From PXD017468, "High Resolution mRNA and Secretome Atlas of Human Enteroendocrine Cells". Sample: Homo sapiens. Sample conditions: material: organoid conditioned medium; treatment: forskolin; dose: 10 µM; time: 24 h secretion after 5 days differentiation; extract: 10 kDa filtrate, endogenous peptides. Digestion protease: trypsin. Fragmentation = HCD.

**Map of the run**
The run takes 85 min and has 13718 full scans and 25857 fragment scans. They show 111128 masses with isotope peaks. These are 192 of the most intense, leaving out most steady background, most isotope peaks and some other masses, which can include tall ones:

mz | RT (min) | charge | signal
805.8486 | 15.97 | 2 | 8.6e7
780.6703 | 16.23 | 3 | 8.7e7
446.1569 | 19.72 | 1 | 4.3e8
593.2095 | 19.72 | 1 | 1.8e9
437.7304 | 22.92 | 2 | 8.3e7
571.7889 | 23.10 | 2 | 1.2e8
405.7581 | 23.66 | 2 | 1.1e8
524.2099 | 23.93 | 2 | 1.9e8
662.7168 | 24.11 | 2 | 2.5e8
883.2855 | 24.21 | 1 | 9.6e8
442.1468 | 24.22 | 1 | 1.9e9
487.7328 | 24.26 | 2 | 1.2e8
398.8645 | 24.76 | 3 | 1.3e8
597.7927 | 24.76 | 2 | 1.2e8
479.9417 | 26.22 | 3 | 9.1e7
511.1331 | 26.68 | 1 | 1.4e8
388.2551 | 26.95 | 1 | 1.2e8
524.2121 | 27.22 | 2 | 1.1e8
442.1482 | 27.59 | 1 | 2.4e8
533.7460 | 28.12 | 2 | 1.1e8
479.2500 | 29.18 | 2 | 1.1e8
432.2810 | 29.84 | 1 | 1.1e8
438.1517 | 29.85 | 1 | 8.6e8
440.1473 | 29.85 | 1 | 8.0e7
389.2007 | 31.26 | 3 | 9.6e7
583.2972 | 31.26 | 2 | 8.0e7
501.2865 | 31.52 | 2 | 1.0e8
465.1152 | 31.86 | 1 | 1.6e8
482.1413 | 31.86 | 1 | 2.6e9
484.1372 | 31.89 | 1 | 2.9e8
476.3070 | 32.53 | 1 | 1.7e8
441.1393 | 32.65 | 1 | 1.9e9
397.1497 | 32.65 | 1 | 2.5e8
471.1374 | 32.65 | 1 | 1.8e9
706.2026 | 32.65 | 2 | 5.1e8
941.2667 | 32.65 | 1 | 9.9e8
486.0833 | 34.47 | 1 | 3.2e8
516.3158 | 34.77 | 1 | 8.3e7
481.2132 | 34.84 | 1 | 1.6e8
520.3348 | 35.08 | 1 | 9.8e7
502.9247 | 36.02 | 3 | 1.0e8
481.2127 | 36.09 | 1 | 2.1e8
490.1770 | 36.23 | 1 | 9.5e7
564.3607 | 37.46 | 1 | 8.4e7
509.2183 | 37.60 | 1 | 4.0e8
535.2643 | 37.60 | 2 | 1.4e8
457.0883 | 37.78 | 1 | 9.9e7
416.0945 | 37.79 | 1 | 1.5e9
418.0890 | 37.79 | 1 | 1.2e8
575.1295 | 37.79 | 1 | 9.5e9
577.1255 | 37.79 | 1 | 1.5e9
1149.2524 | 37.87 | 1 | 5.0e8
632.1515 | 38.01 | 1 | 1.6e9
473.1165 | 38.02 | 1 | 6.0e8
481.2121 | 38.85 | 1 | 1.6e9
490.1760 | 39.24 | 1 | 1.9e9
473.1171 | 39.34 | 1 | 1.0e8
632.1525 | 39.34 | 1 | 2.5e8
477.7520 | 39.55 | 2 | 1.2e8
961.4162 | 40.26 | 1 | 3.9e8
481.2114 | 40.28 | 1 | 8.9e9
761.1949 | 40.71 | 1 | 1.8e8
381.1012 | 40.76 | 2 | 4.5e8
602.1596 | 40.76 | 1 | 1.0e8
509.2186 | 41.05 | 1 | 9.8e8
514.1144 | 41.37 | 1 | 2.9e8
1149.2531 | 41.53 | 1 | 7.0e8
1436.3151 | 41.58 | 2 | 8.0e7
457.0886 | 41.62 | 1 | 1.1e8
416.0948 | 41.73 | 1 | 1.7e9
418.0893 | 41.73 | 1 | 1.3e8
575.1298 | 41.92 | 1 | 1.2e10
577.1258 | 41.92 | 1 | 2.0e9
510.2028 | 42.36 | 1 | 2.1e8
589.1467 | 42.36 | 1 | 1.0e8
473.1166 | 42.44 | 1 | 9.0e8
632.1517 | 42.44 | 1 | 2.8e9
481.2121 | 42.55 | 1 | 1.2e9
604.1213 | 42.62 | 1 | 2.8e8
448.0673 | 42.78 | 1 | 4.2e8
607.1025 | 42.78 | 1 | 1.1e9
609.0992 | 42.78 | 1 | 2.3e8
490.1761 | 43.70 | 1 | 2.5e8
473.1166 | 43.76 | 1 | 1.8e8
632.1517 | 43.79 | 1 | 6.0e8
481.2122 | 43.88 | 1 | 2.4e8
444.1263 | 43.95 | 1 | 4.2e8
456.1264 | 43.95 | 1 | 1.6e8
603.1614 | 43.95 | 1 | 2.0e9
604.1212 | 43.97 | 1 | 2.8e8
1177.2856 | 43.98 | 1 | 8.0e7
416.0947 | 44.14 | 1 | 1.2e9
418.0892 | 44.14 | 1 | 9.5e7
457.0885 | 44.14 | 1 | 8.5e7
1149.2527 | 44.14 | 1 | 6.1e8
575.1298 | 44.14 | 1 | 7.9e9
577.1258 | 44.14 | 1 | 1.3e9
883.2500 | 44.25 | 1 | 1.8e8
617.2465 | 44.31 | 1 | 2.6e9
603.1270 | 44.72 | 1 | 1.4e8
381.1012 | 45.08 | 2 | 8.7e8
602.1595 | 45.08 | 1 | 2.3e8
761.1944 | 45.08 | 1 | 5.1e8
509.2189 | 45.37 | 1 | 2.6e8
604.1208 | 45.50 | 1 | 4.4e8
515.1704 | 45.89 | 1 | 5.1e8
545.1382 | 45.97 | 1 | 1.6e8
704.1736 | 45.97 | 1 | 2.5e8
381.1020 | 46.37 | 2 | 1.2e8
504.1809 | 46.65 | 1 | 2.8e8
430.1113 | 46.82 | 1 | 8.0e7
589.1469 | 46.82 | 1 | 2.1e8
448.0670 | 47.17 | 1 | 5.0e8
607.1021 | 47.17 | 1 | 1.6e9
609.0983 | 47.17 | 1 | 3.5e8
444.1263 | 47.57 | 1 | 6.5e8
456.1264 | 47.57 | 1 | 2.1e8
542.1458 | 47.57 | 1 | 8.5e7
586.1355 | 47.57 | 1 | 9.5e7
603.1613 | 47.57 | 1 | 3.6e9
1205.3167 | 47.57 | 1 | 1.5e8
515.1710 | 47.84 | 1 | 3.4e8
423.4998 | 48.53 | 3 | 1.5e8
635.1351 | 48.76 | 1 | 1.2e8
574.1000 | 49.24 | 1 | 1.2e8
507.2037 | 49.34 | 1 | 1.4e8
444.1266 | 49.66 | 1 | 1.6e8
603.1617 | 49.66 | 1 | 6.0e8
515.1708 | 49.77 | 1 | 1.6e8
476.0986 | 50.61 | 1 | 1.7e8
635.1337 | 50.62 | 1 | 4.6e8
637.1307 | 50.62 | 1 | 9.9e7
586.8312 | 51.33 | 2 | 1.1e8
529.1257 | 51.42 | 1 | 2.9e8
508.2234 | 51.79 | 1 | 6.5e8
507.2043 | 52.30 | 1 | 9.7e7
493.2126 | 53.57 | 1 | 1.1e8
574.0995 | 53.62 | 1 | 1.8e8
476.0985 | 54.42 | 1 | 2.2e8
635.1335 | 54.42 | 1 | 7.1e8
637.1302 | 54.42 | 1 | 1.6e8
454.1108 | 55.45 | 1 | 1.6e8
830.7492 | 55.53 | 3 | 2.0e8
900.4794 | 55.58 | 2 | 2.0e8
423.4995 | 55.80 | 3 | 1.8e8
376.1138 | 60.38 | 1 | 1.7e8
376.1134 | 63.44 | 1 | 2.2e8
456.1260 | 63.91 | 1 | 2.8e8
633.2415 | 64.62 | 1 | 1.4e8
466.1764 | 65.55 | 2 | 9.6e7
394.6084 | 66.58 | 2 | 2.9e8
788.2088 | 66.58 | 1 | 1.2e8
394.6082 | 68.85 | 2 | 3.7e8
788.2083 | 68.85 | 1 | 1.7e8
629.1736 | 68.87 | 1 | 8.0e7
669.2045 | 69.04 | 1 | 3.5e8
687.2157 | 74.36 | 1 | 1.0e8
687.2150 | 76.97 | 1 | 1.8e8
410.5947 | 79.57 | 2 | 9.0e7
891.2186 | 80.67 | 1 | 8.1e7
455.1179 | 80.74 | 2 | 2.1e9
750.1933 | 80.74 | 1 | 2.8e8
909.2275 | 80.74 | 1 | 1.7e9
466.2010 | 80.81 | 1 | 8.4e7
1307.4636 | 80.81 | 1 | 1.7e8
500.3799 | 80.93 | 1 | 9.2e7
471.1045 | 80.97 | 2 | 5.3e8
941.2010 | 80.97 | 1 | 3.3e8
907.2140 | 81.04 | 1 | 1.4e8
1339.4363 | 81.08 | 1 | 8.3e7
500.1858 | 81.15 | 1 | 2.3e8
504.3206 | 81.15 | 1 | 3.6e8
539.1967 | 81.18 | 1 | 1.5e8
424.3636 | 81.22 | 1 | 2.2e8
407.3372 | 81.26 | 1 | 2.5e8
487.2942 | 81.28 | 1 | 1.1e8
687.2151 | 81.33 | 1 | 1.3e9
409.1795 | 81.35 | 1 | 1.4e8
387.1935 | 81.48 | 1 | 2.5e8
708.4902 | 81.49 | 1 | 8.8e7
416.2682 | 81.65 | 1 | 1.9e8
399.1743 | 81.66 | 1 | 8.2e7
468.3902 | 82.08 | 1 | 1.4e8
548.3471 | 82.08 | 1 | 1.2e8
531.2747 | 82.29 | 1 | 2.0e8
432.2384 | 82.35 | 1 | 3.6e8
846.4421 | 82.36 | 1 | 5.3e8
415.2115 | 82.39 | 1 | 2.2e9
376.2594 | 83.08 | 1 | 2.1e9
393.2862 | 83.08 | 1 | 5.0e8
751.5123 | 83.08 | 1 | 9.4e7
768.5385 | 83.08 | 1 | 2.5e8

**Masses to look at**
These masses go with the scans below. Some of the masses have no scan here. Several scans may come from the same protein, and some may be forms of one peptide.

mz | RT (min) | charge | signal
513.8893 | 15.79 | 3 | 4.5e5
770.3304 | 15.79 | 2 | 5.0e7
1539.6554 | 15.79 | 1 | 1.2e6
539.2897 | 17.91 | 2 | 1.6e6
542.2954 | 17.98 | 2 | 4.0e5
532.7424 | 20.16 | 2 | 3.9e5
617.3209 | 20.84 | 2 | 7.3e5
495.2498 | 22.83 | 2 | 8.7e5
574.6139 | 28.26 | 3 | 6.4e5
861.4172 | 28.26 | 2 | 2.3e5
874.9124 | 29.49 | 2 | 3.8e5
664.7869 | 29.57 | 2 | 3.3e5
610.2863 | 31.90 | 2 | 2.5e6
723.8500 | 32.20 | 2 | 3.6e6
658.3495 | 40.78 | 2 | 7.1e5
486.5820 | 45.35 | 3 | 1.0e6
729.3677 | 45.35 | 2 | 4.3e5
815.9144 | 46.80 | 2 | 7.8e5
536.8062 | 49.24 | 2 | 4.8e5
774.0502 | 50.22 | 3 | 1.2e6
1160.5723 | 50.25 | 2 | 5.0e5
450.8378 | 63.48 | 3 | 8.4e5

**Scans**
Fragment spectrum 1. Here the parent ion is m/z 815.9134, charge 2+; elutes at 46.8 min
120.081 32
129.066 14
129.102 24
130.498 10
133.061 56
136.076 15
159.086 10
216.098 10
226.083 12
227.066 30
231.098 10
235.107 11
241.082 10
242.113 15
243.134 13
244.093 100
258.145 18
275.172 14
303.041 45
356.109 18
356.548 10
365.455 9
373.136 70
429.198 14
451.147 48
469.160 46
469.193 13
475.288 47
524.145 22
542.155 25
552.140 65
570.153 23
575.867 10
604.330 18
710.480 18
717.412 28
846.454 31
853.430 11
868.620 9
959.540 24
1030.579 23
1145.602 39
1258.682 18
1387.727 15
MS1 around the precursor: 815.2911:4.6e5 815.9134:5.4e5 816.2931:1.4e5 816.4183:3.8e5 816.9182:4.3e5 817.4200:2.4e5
Candidates:
  DQELDALEIETVQK, probability 0.99
Source protein: Pre-mRNA-processing-splicing factor 8 (PRPF8, Q6P2Q9)
Marked peaks: 129.10 = y1-H2O, 216.10 = a2, 226.08 = b2-H2O, 227.07 = b2-NH3, 231.10 = internal ET, 243.13 = internal EL, 244.09 = b2, 258.15 = y2-NH3, 275.17 = y2, 356.11 = b3-NH3, 373.14 = b3, 429.20 = internal ELDA, 469.19 = b4-NH3, 475.29 = y4, 604.33 = y5, 717.41 = y6, 846.45 = y7, 959.54 = y8, 1030.58 = y9, 1145.60 = y10, 1258.68 = y11, 1387.73 = y12

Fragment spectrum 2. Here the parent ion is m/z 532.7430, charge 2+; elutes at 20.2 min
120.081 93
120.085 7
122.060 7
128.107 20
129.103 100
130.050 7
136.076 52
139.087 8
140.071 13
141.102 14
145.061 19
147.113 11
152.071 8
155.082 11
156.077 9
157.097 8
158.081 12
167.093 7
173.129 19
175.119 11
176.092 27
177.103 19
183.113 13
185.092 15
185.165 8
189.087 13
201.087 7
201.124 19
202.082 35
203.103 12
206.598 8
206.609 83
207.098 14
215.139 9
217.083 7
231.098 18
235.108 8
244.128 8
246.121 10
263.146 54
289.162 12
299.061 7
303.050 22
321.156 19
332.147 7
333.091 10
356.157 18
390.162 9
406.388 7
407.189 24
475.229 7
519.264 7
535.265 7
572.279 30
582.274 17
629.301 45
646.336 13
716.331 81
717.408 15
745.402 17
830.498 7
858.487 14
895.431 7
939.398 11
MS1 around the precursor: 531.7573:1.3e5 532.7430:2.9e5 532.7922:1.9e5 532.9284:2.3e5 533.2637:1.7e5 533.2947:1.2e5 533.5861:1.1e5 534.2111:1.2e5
Candidates:
  SGGFSGPGENR, probability 0.99
Source protein: RNA-binding protein EWS (EWSR1, Q01844)
Marked peaks: 120.08 = immonium F, 145.06 = b2, 175.12 = y1, 202.08 = b3, 289.16 = y2, 475.23 = y4, 572.28 = y5, 629.30 = y6, 716.33 = y7

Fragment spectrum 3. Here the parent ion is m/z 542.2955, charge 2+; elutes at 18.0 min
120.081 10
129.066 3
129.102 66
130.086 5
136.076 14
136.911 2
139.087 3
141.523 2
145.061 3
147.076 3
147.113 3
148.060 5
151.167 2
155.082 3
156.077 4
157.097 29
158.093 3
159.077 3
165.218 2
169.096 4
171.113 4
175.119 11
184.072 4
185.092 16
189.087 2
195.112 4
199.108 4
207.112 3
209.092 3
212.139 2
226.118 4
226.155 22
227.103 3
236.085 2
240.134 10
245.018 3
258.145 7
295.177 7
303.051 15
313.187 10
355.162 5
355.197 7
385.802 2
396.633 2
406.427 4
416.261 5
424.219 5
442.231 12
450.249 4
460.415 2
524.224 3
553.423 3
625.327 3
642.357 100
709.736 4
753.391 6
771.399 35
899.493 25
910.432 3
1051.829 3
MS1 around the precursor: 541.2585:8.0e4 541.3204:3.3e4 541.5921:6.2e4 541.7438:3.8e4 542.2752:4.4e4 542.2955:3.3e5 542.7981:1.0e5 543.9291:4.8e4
Candidates:
  SPKEPEQLR, probability 0.99
Source protein: Heterogeneous nuclear ribonucleoprotein A1 (HNRNPA1, P09651) (or a close relative)
Marked peaks: 157.10 = a2, 158.09 = y1-NH3, 175.12 = y1, 185.09 = b2, 199.11 = internal EP-CO, 209.09 = internal EP-H2O, 226.16 = internal PK, 227.10 = internal EP, 240.13 = internal KE-H2O, 258.15 = internal KE, 295.18 = b3-H2O, 313.19 = b3, 355.16 = internal PEQ, 355.20 = internal PKE, 416.26 = y3, 424.22 = b4-H2O, 442.23 = b4, 450.25 = y7^2, 625.33 = y5-NH3, 642.36 = y5, 753.39 = y6-H2O, 771.40 = y6, 899.49 = y7

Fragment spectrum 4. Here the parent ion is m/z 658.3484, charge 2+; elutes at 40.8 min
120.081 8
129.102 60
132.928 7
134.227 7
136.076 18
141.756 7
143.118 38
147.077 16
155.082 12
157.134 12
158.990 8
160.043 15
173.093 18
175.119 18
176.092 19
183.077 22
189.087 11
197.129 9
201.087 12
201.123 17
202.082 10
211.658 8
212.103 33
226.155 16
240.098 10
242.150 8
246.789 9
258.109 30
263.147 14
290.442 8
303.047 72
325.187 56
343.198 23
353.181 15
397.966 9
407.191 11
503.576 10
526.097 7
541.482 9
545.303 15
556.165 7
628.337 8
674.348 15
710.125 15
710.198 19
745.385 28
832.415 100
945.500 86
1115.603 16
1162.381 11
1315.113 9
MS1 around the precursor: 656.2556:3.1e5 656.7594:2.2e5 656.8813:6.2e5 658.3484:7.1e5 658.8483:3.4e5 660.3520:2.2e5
Candidates:
  EAGILSAEELQR, probability 0.99
Source protein: Plectin (PLEC, Q15149)
Marked peaks: 173.09 = a2, 175.12 = y1, 183.08 = b2-H2O, 201.09 = b2, 240.10 = b3-H2O, 242.15 = internal AGI, 258.11 = b3, 353.18 = b4-H2O, 545.30 = y4, 674.35 = y5, 745.39 = y6, 832.42 = y7, 945.50 = y8, 1115.60 = y10

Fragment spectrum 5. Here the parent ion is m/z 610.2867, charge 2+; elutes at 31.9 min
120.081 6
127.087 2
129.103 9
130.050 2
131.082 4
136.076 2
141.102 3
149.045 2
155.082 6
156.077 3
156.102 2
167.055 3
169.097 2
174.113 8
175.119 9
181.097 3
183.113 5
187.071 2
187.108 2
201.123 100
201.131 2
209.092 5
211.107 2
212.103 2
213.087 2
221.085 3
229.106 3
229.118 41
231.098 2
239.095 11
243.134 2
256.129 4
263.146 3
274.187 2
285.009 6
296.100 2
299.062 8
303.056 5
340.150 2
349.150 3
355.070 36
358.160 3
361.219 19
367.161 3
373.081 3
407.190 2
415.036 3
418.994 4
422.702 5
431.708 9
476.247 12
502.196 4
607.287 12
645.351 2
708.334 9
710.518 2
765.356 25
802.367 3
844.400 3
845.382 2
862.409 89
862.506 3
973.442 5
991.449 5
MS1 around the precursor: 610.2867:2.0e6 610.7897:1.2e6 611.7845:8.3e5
Candidates:
  DLEPGTMDSVR, probability 0.99
Source protein: Tubulin beta-4B chain (TUBB4B, P68371) (or a close relative)
Marked peaks: 127.09 = internal PG-CO, 155.08 = internal PG, 169.10 = internal SV-H2O, 175.12 = y1, 187.11 = internal SV, 201.12 = a2, 211.11 = b2-H2O, 229.12 = b2, 243.13 = internal LE, 256.13 = internal PGT, 274.19 = y2, 340.15 = b3-H2O, 358.16 = b3, 361.22 = y3, 422.70 = y8-H2O^2, 431.71 = y8^2, 476.25 = y4, 502.20 = internal PGTMD, 607.29 = y5, 708.33 = y6, 765.36 = y7, 844.40 = y8-H2O, 845.38 = y8-NH3, 862.41 = y8, 973.44 = y9-H2O, 991.45 = y9

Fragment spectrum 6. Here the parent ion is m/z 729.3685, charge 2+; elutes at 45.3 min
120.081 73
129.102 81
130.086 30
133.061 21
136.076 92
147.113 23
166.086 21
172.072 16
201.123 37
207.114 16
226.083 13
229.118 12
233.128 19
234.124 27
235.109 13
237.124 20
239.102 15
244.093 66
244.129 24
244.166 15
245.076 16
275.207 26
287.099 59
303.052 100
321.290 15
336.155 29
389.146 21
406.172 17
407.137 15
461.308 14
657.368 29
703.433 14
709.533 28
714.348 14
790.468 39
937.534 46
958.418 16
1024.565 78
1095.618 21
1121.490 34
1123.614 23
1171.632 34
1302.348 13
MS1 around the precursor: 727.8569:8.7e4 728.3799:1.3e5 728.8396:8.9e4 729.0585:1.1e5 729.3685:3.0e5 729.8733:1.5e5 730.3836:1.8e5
Candidates:
  DGNFSFSLESVKK, probability 0.99
Source protein: Guanylin (GUCA2A, Q02747)
Marked peaks: 120.08 = immonium F, 129.10 = y1-H2O, 130.09 = y1-NH3, 147.11 = y1, 275.21 = y2, 287.10 = b3, 406.17 = internal GNFS, 461.31 = y4, 703.43 = y6, 790.47 = y7, 937.53 = y8, 1024.57 = y9, 1171.63 = y10

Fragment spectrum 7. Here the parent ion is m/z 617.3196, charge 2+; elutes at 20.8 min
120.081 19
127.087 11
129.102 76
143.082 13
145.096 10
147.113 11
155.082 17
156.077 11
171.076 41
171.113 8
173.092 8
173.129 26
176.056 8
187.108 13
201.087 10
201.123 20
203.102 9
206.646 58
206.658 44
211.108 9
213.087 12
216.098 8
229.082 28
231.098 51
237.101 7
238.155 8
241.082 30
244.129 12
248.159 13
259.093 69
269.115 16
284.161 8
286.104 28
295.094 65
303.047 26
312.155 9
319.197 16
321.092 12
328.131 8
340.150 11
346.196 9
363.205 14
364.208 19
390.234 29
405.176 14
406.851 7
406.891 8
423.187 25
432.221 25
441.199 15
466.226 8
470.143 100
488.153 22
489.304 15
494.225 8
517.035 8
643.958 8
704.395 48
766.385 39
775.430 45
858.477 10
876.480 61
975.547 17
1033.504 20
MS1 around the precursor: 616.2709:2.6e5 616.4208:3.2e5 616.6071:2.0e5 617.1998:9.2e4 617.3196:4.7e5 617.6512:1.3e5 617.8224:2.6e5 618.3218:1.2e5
Candidates:
  EEVTASQVAATK, probability 0.99
Source protein: Plectin (PLEC, Q15149)
Marked peaks: 129.10 = y1-H2O, 147.11 = y1, 231.10 = a2, 241.08 = b2-H2O, 244.13 = internal AAT, 248.16 = y2, 259.09 = b2, 319.20 = y3, 340.15 = b3-H2O, 390.23 = y4, 441.20 = b4-H2O, 489.30 = y5, 704.40 = y7, 775.43 = y8, 876.48 = y9, 975.55 = y10

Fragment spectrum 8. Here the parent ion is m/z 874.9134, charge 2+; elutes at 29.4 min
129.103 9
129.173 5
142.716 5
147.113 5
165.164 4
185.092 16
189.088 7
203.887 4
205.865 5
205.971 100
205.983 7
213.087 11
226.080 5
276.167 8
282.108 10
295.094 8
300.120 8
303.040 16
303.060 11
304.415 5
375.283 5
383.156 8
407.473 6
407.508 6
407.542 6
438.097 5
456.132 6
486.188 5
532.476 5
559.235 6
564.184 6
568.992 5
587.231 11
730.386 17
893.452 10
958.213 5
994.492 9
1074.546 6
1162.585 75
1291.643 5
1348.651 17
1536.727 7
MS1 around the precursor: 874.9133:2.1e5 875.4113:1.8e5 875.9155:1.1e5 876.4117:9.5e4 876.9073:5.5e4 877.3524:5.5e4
Candidates:
  DPSTGEPATYGELQQR, probability 0.99
Source protein: Plectin (PLEC, Q15149)
Marked peaks: 185.09 = a2, 189.09 = internal ST, 213.09 = b2, 282.11 = b3-H2O, 300.12 = b3, 383.16 = b4-H2O, 559.24 = a6, 587.23 = b6, 730.39 = y6, 893.45 = y7, 994.49 = y8, 1162.59 = y10, 1348.65 = y12, 1536.73 = y14

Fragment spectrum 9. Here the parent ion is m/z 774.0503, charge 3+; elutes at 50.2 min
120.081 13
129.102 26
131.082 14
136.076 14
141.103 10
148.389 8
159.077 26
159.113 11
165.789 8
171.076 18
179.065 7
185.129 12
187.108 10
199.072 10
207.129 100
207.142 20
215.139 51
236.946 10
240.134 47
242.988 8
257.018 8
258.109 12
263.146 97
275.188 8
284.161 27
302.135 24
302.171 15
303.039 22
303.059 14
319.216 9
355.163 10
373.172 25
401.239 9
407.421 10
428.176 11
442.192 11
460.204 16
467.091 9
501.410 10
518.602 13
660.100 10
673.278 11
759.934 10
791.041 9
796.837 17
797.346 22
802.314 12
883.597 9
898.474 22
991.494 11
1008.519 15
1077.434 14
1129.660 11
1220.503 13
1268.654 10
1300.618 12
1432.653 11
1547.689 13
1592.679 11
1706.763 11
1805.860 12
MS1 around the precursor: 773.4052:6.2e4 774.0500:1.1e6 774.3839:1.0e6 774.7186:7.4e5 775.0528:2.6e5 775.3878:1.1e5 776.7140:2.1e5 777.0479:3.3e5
Candidates:
  ASVDSGSSEEQGGSSRALVSTLVP, probability 0.90
Source protein: Polymeric immunoglobulin receptor (PIGR, P01833)
Marked peaks: 131.08 = a2, 159.08 = b2, 215.14 = y2, 240.13 = b3-H2O, 284.16 = internal STL-H2O, 302.14 = internal SVD, 302.17 = internal STL, 355.16 = b4-H2O, 373.17 = b4, 401.24 = internal LVST, 442.19 = b5-H2O, 460.20 = b5, 673.28 = b8-H2O, 796.84 = b17^2, 797.35 = b17^2 M+1, 802.31 = b9-H2O, 1077.43 = b11, 1129.66 = y11, 1592.68 = b17

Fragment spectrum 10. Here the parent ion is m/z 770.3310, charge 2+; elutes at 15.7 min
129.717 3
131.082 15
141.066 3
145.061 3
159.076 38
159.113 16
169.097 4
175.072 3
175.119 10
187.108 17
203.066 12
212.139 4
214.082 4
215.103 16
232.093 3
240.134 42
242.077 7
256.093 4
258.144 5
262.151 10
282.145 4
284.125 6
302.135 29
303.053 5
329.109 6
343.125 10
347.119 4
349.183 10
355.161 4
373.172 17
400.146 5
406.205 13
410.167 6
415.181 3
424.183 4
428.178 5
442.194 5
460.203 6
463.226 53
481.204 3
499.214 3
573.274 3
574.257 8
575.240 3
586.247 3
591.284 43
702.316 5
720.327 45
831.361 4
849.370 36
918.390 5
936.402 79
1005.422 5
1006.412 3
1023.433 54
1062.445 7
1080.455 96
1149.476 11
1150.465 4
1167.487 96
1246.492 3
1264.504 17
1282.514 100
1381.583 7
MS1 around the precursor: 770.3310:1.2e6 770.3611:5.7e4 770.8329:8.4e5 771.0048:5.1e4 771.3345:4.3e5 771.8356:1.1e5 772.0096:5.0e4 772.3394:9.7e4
Compared with scan 9, the neutral mass is about 780.48 Da lighter. Recurring here: scan 9's b2, b4 and b5. Moved by the same mass: that scan's y11 to 349.18 (y3 here).
Candidates:
  ASVDSGSSEEQGGSSR, probability 0.99
Source protein: Polymeric immunoglobulin receptor (PIGR, P01833)
Marked peaks: 131.08 = a2, 141.07 = b2-H2O, 145.06 = internal SG, 159.08 = b2, 159.11 = internal SV-CO, 169.10 = internal SV-H2O, 175.07 = internal SS, 175.12 = y1, 187.11 = internal SV, 203.07 = internal DS, 214.08 = internal SGS-H2O, 215.10 = internal VD, 232.09 = internal SGS, 240.13 = b3-H2O, 258.14 = b3, 262.15 = y2, 284.13 = internal SVD-H2O, 302.14 = internal SVD, 347.12 = internal DSGS, 349.18 = y3, 355.16 = b4-H2O, 373.17 = b4, 406.21 = y4, 442.19 = b5-H2O, 460.20 = b5, 463.23 = y5, 499.21 = b6-H2O, 573.27 = y6-H2O, 574.26 = y6-NH3, 575.24 = y12-H2O^2, 586.25 = b7-H2O, 591.28 = y6, 702.32 = y7-H2O, 720.33 = y7, 831.36 = y8-H2O, 849.37 = y8, 918.39 = y9-H2O, 936.40 = y9, 1005.42 = y10-H2O, 1006.41 = y10-NH3, 1023.43 = y10, 1062.45 = y11-H2O, 1080.46 = y11, 1149.48 = y12-H2O, 1150.47 = y12-NH3, 1167.49 = y12, 1264.50 = y13-H2O, 1282.51 = y13, 1381.58 = y14

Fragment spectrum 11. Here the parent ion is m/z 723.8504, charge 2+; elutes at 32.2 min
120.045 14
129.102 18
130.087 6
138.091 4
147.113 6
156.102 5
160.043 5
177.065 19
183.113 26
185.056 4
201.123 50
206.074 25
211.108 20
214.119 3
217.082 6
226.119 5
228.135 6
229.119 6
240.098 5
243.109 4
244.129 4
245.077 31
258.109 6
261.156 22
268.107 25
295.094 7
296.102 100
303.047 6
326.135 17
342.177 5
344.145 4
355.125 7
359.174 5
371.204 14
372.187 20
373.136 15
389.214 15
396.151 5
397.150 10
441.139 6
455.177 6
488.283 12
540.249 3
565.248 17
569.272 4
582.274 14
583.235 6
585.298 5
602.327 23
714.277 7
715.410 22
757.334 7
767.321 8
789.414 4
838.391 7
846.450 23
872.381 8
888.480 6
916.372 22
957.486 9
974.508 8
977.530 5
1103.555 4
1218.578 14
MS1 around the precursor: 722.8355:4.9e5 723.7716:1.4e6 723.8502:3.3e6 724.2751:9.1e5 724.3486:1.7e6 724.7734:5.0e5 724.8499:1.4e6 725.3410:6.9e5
Candidates:
  EVDEQMLNVQNK, probability 0.99
Source protein: Tubulin beta-4B chain (TUBB4B, P68371) (or a close relative)
Marked peaks: 129.10 = y1-H2O, 130.09 = y1-NH3, 147.11 = y1, 201.12 = a2, 211.11 = b2-H2O, 229.12 = b2, 244.13 = y2-NH3, 261.16 = y2, 326.14 = b3-H2O, 342.18 = internal NVQ, 344.15 = b3, 355.13 = internal DEQ-H2O, 359.17 = internal MLN, 371.20 = y3-H2O, 372.19 = y3-NH3, 373.14 = internal DEQ, 389.21 = y3, 455.18 = b4-H2O, 488.28 = y4, 583.24 = b5-H2O, 585.30 = y5-NH3, 602.33 = y5, 714.28 = b6-H2O, 715.41 = y6, 846.45 = y7, 957.49 = y8-NH3, 974.51 = y8, 1103.56 = y9, 1218.58 = y10

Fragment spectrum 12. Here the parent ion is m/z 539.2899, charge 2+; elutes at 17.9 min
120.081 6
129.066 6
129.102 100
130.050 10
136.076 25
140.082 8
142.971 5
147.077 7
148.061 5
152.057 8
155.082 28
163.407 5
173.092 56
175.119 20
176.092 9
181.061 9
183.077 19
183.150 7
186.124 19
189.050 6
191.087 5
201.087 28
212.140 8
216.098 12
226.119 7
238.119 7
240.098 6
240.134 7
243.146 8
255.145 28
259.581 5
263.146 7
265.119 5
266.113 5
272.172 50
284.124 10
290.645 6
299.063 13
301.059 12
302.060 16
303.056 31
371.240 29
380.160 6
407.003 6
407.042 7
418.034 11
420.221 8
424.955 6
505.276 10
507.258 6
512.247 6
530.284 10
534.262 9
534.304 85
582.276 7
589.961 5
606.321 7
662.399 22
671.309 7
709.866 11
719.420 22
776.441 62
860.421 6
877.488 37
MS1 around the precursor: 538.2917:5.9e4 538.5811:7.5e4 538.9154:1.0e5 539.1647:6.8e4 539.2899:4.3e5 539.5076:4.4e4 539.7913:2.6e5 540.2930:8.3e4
Candidates:
  EATGGKYVPR, probability 0.99
Source protein: Tubulin beta-4B chain (TUBB4B, P68371) (or a close relative)
Marked peaks: 136.08 = immonium Y, 173.09 = a2, 175.12 = y1, 183.08 = b2-H2O, 186.12 = internal GK, 201.09 = b2, 216.10 = internal TGG, 243.15 = internal GGK, 255.15 = y2-NH3, 272.17 = y2, 284.12 = b3-H2O, 371.24 = y3, 530.28 = prec-H2O^2, 534.30 = y4, 662.40 = y5, 719.42 = y6, 776.44 = y7, 877.49 = y8

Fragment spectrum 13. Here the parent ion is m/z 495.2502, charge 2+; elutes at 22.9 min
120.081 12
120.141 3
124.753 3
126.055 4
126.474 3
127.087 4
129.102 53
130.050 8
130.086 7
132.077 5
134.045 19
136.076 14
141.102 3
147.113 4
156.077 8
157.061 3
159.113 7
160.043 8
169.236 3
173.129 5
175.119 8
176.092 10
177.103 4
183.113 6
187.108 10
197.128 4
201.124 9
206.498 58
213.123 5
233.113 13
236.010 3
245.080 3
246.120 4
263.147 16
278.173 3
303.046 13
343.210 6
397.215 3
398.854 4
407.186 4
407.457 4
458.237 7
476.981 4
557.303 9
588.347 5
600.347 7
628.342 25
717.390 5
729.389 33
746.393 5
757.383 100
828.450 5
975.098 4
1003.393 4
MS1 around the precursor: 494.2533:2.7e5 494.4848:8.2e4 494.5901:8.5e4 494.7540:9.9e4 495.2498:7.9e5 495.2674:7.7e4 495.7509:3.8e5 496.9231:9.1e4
Candidates:
  SVRDVAEVD, probability 0.99
Source protein: Plectin (PLEC, Q15149)
Marked peaks: 134.05 = y1, 159.11 = a2, 187.11 = b2, 233.11 = y2, 343.21 = b3, 458.24 = b4, 557.30 = b5, 600.35 = a6, 628.34 = b6, 729.39 = a7, 757.38 = b7

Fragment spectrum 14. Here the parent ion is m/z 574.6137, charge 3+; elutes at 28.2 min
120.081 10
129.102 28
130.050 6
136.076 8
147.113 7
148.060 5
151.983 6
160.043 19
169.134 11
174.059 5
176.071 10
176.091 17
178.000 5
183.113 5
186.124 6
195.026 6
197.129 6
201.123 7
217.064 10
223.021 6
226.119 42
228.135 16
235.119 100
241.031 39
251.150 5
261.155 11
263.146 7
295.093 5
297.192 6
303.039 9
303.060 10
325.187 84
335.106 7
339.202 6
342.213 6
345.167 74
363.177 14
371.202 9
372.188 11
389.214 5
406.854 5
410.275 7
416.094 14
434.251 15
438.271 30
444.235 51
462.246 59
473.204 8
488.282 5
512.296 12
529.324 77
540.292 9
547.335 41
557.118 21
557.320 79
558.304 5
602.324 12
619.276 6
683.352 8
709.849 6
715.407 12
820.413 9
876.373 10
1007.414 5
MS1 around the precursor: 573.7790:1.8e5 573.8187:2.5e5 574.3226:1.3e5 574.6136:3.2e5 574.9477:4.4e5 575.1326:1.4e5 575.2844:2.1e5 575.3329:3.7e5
Against scan 11, this peptide measures about 275.13 Da heavier. Shared peaks include that scan's y1, y2, y3, y4, y5 and y6. Shifted by that mass: that scan's b3 to 619.28 (b5 here).
Candidates:
  M[Oxidation]KEVDEQMLNVQNK, probability 0.85
Source protein: Tubulin beta-4B chain (TUBB4B, P68371) (or a close relative)
Marked peaks: 129.10 = y1-H2O, 147.11 = y1, 261.16 = y2, 371.20 = y3-H2O, 372.19 = y3-NH3, 389.21 = y3, 488.28 = y4, 602.32 = y5, 619.28 = b5, 715.41 = y6, 876.37 = b7, 1007.41 = b8

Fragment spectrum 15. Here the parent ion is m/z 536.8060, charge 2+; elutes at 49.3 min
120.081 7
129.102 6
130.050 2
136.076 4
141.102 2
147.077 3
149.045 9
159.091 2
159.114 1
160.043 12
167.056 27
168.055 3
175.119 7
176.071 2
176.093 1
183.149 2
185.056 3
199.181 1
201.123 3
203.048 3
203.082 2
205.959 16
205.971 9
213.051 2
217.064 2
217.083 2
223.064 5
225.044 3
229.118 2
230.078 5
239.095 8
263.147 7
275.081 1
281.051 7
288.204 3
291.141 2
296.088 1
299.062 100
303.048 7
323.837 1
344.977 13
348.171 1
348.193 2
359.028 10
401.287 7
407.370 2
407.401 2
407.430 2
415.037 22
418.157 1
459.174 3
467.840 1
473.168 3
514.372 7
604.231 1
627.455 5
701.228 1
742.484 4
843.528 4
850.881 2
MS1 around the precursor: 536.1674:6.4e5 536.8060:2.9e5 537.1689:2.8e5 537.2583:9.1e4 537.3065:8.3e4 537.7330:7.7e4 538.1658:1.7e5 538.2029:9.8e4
Candidates:
  ESNDLLLIR, probability 0.90
Source protein: Baculoviral IAP repeat-containing protein 3 (BIRC3, Q13489)
Marked peaks: 175.12 = y1, 217.08 = b2, 288.20 = y2, 401.29 = y3, 514.37 = y4, 627.46 = y5, 742.48 = y6

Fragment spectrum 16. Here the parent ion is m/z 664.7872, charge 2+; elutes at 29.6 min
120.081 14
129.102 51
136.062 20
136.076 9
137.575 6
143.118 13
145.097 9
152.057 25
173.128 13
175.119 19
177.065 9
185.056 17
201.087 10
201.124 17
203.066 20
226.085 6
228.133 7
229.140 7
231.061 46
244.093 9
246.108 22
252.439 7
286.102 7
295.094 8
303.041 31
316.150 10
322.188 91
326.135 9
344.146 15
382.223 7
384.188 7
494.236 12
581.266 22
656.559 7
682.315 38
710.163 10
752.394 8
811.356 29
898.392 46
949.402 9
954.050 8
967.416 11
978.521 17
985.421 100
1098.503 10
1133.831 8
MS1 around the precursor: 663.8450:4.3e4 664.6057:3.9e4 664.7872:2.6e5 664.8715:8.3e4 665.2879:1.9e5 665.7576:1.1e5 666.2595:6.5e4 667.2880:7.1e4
Candidates:
  DDISSETSGDFR, probability 0.99
Source protein: Annexin A3 (ANXA3, P12429)
Marked peaks: 120.08 = immonium F, 173.13 = internal IS-CO, 175.12 = y1, 201.12 = internal IS, 203.07 = a2, 231.06 = b2, 246.11 = internal TSG, 316.15 = a3, 322.19 = y2, 326.14 = b3-H2O, 344.15 = b3, 494.24 = y4, 581.27 = y5, 682.32 = y6, 811.36 = y7, 898.39 = y8, 967.42 = y9-H2O, 985.42 = y9, 1098.50 = y10

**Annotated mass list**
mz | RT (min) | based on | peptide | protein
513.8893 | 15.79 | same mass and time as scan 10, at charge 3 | ASVDSGSSEEQGGSSR | PIGR
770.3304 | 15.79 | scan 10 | ASVDSGSSEEQGGSSR | PIGR
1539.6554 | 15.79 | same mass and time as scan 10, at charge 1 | ASVDSGSSEEQGGSSR | PIGR
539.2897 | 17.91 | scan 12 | EATGGKYVPR | TUBB4B (or a close relative)
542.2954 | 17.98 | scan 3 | SPKEPEQLR | HNRNPA1 (or a close relative)
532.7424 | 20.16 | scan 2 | SGGFSGPGENR | EWSR1
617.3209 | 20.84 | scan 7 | EEVTASQVAATK | PLEC
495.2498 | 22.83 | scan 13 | SVRDVAEVD | PLEC
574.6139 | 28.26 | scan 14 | M[Oxidation]KEVDEQMLNVQNK | TUBB4B (or a close relative)
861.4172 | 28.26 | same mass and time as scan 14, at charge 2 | M[Oxidation]KEVDEQMLNVQNK | TUBB4B (or a close relative)
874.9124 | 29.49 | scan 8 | DPSTGEPATYGELQQR | PLEC
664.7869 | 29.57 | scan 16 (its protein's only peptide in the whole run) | DDISSETSGDFR | ANXA3 (rests on one peptide)
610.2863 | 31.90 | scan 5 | DLEPGTMDSVR | TUBB4B (or a close relative)
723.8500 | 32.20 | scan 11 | EVDEQMLNVQNK | TUBB4B (or a close relative)
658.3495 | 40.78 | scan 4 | EAGILSAEELQR | PLEC
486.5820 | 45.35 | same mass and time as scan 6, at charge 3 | DGNFSFSLESVKK | GUCA2A
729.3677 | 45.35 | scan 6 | DGNFSFSLESVKK | GUCA2A
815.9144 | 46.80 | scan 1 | DQELDALEIETVQK | PRPF8
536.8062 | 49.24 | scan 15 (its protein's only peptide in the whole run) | ESNDLLLIR | BIRC3 (rests on one peptide)
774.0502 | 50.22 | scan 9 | ASVDSGSSEEQGGSSRALVSTLVP | PIGR
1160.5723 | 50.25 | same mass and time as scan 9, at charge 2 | ASVDSGSSEEQGGSSRALVSTLVP | PIGR
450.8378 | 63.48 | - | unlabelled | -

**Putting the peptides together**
- Scans 4, 7, 8 and 13: 4 peptides of Plectin (PLEC, Q15149). These scans cover residues 2750-2761, 2797-2808, 3143-3151 and 3320-3335 of its 4684 residues.
- Scans 5, 11, 12 and 14: 4 peptides of Tubulin beta-4B chain (TUBB4B, P68371). These scans cover residues 53-62, 67-77 and 323-336 of its 445 residues. Each could also come from a close relative.
- Scans 9 and 10: 2 peptides of Polymeric immunoglobulin receptor (PIGR, P01833). These scans cover residues 623-646 of its 764 residues.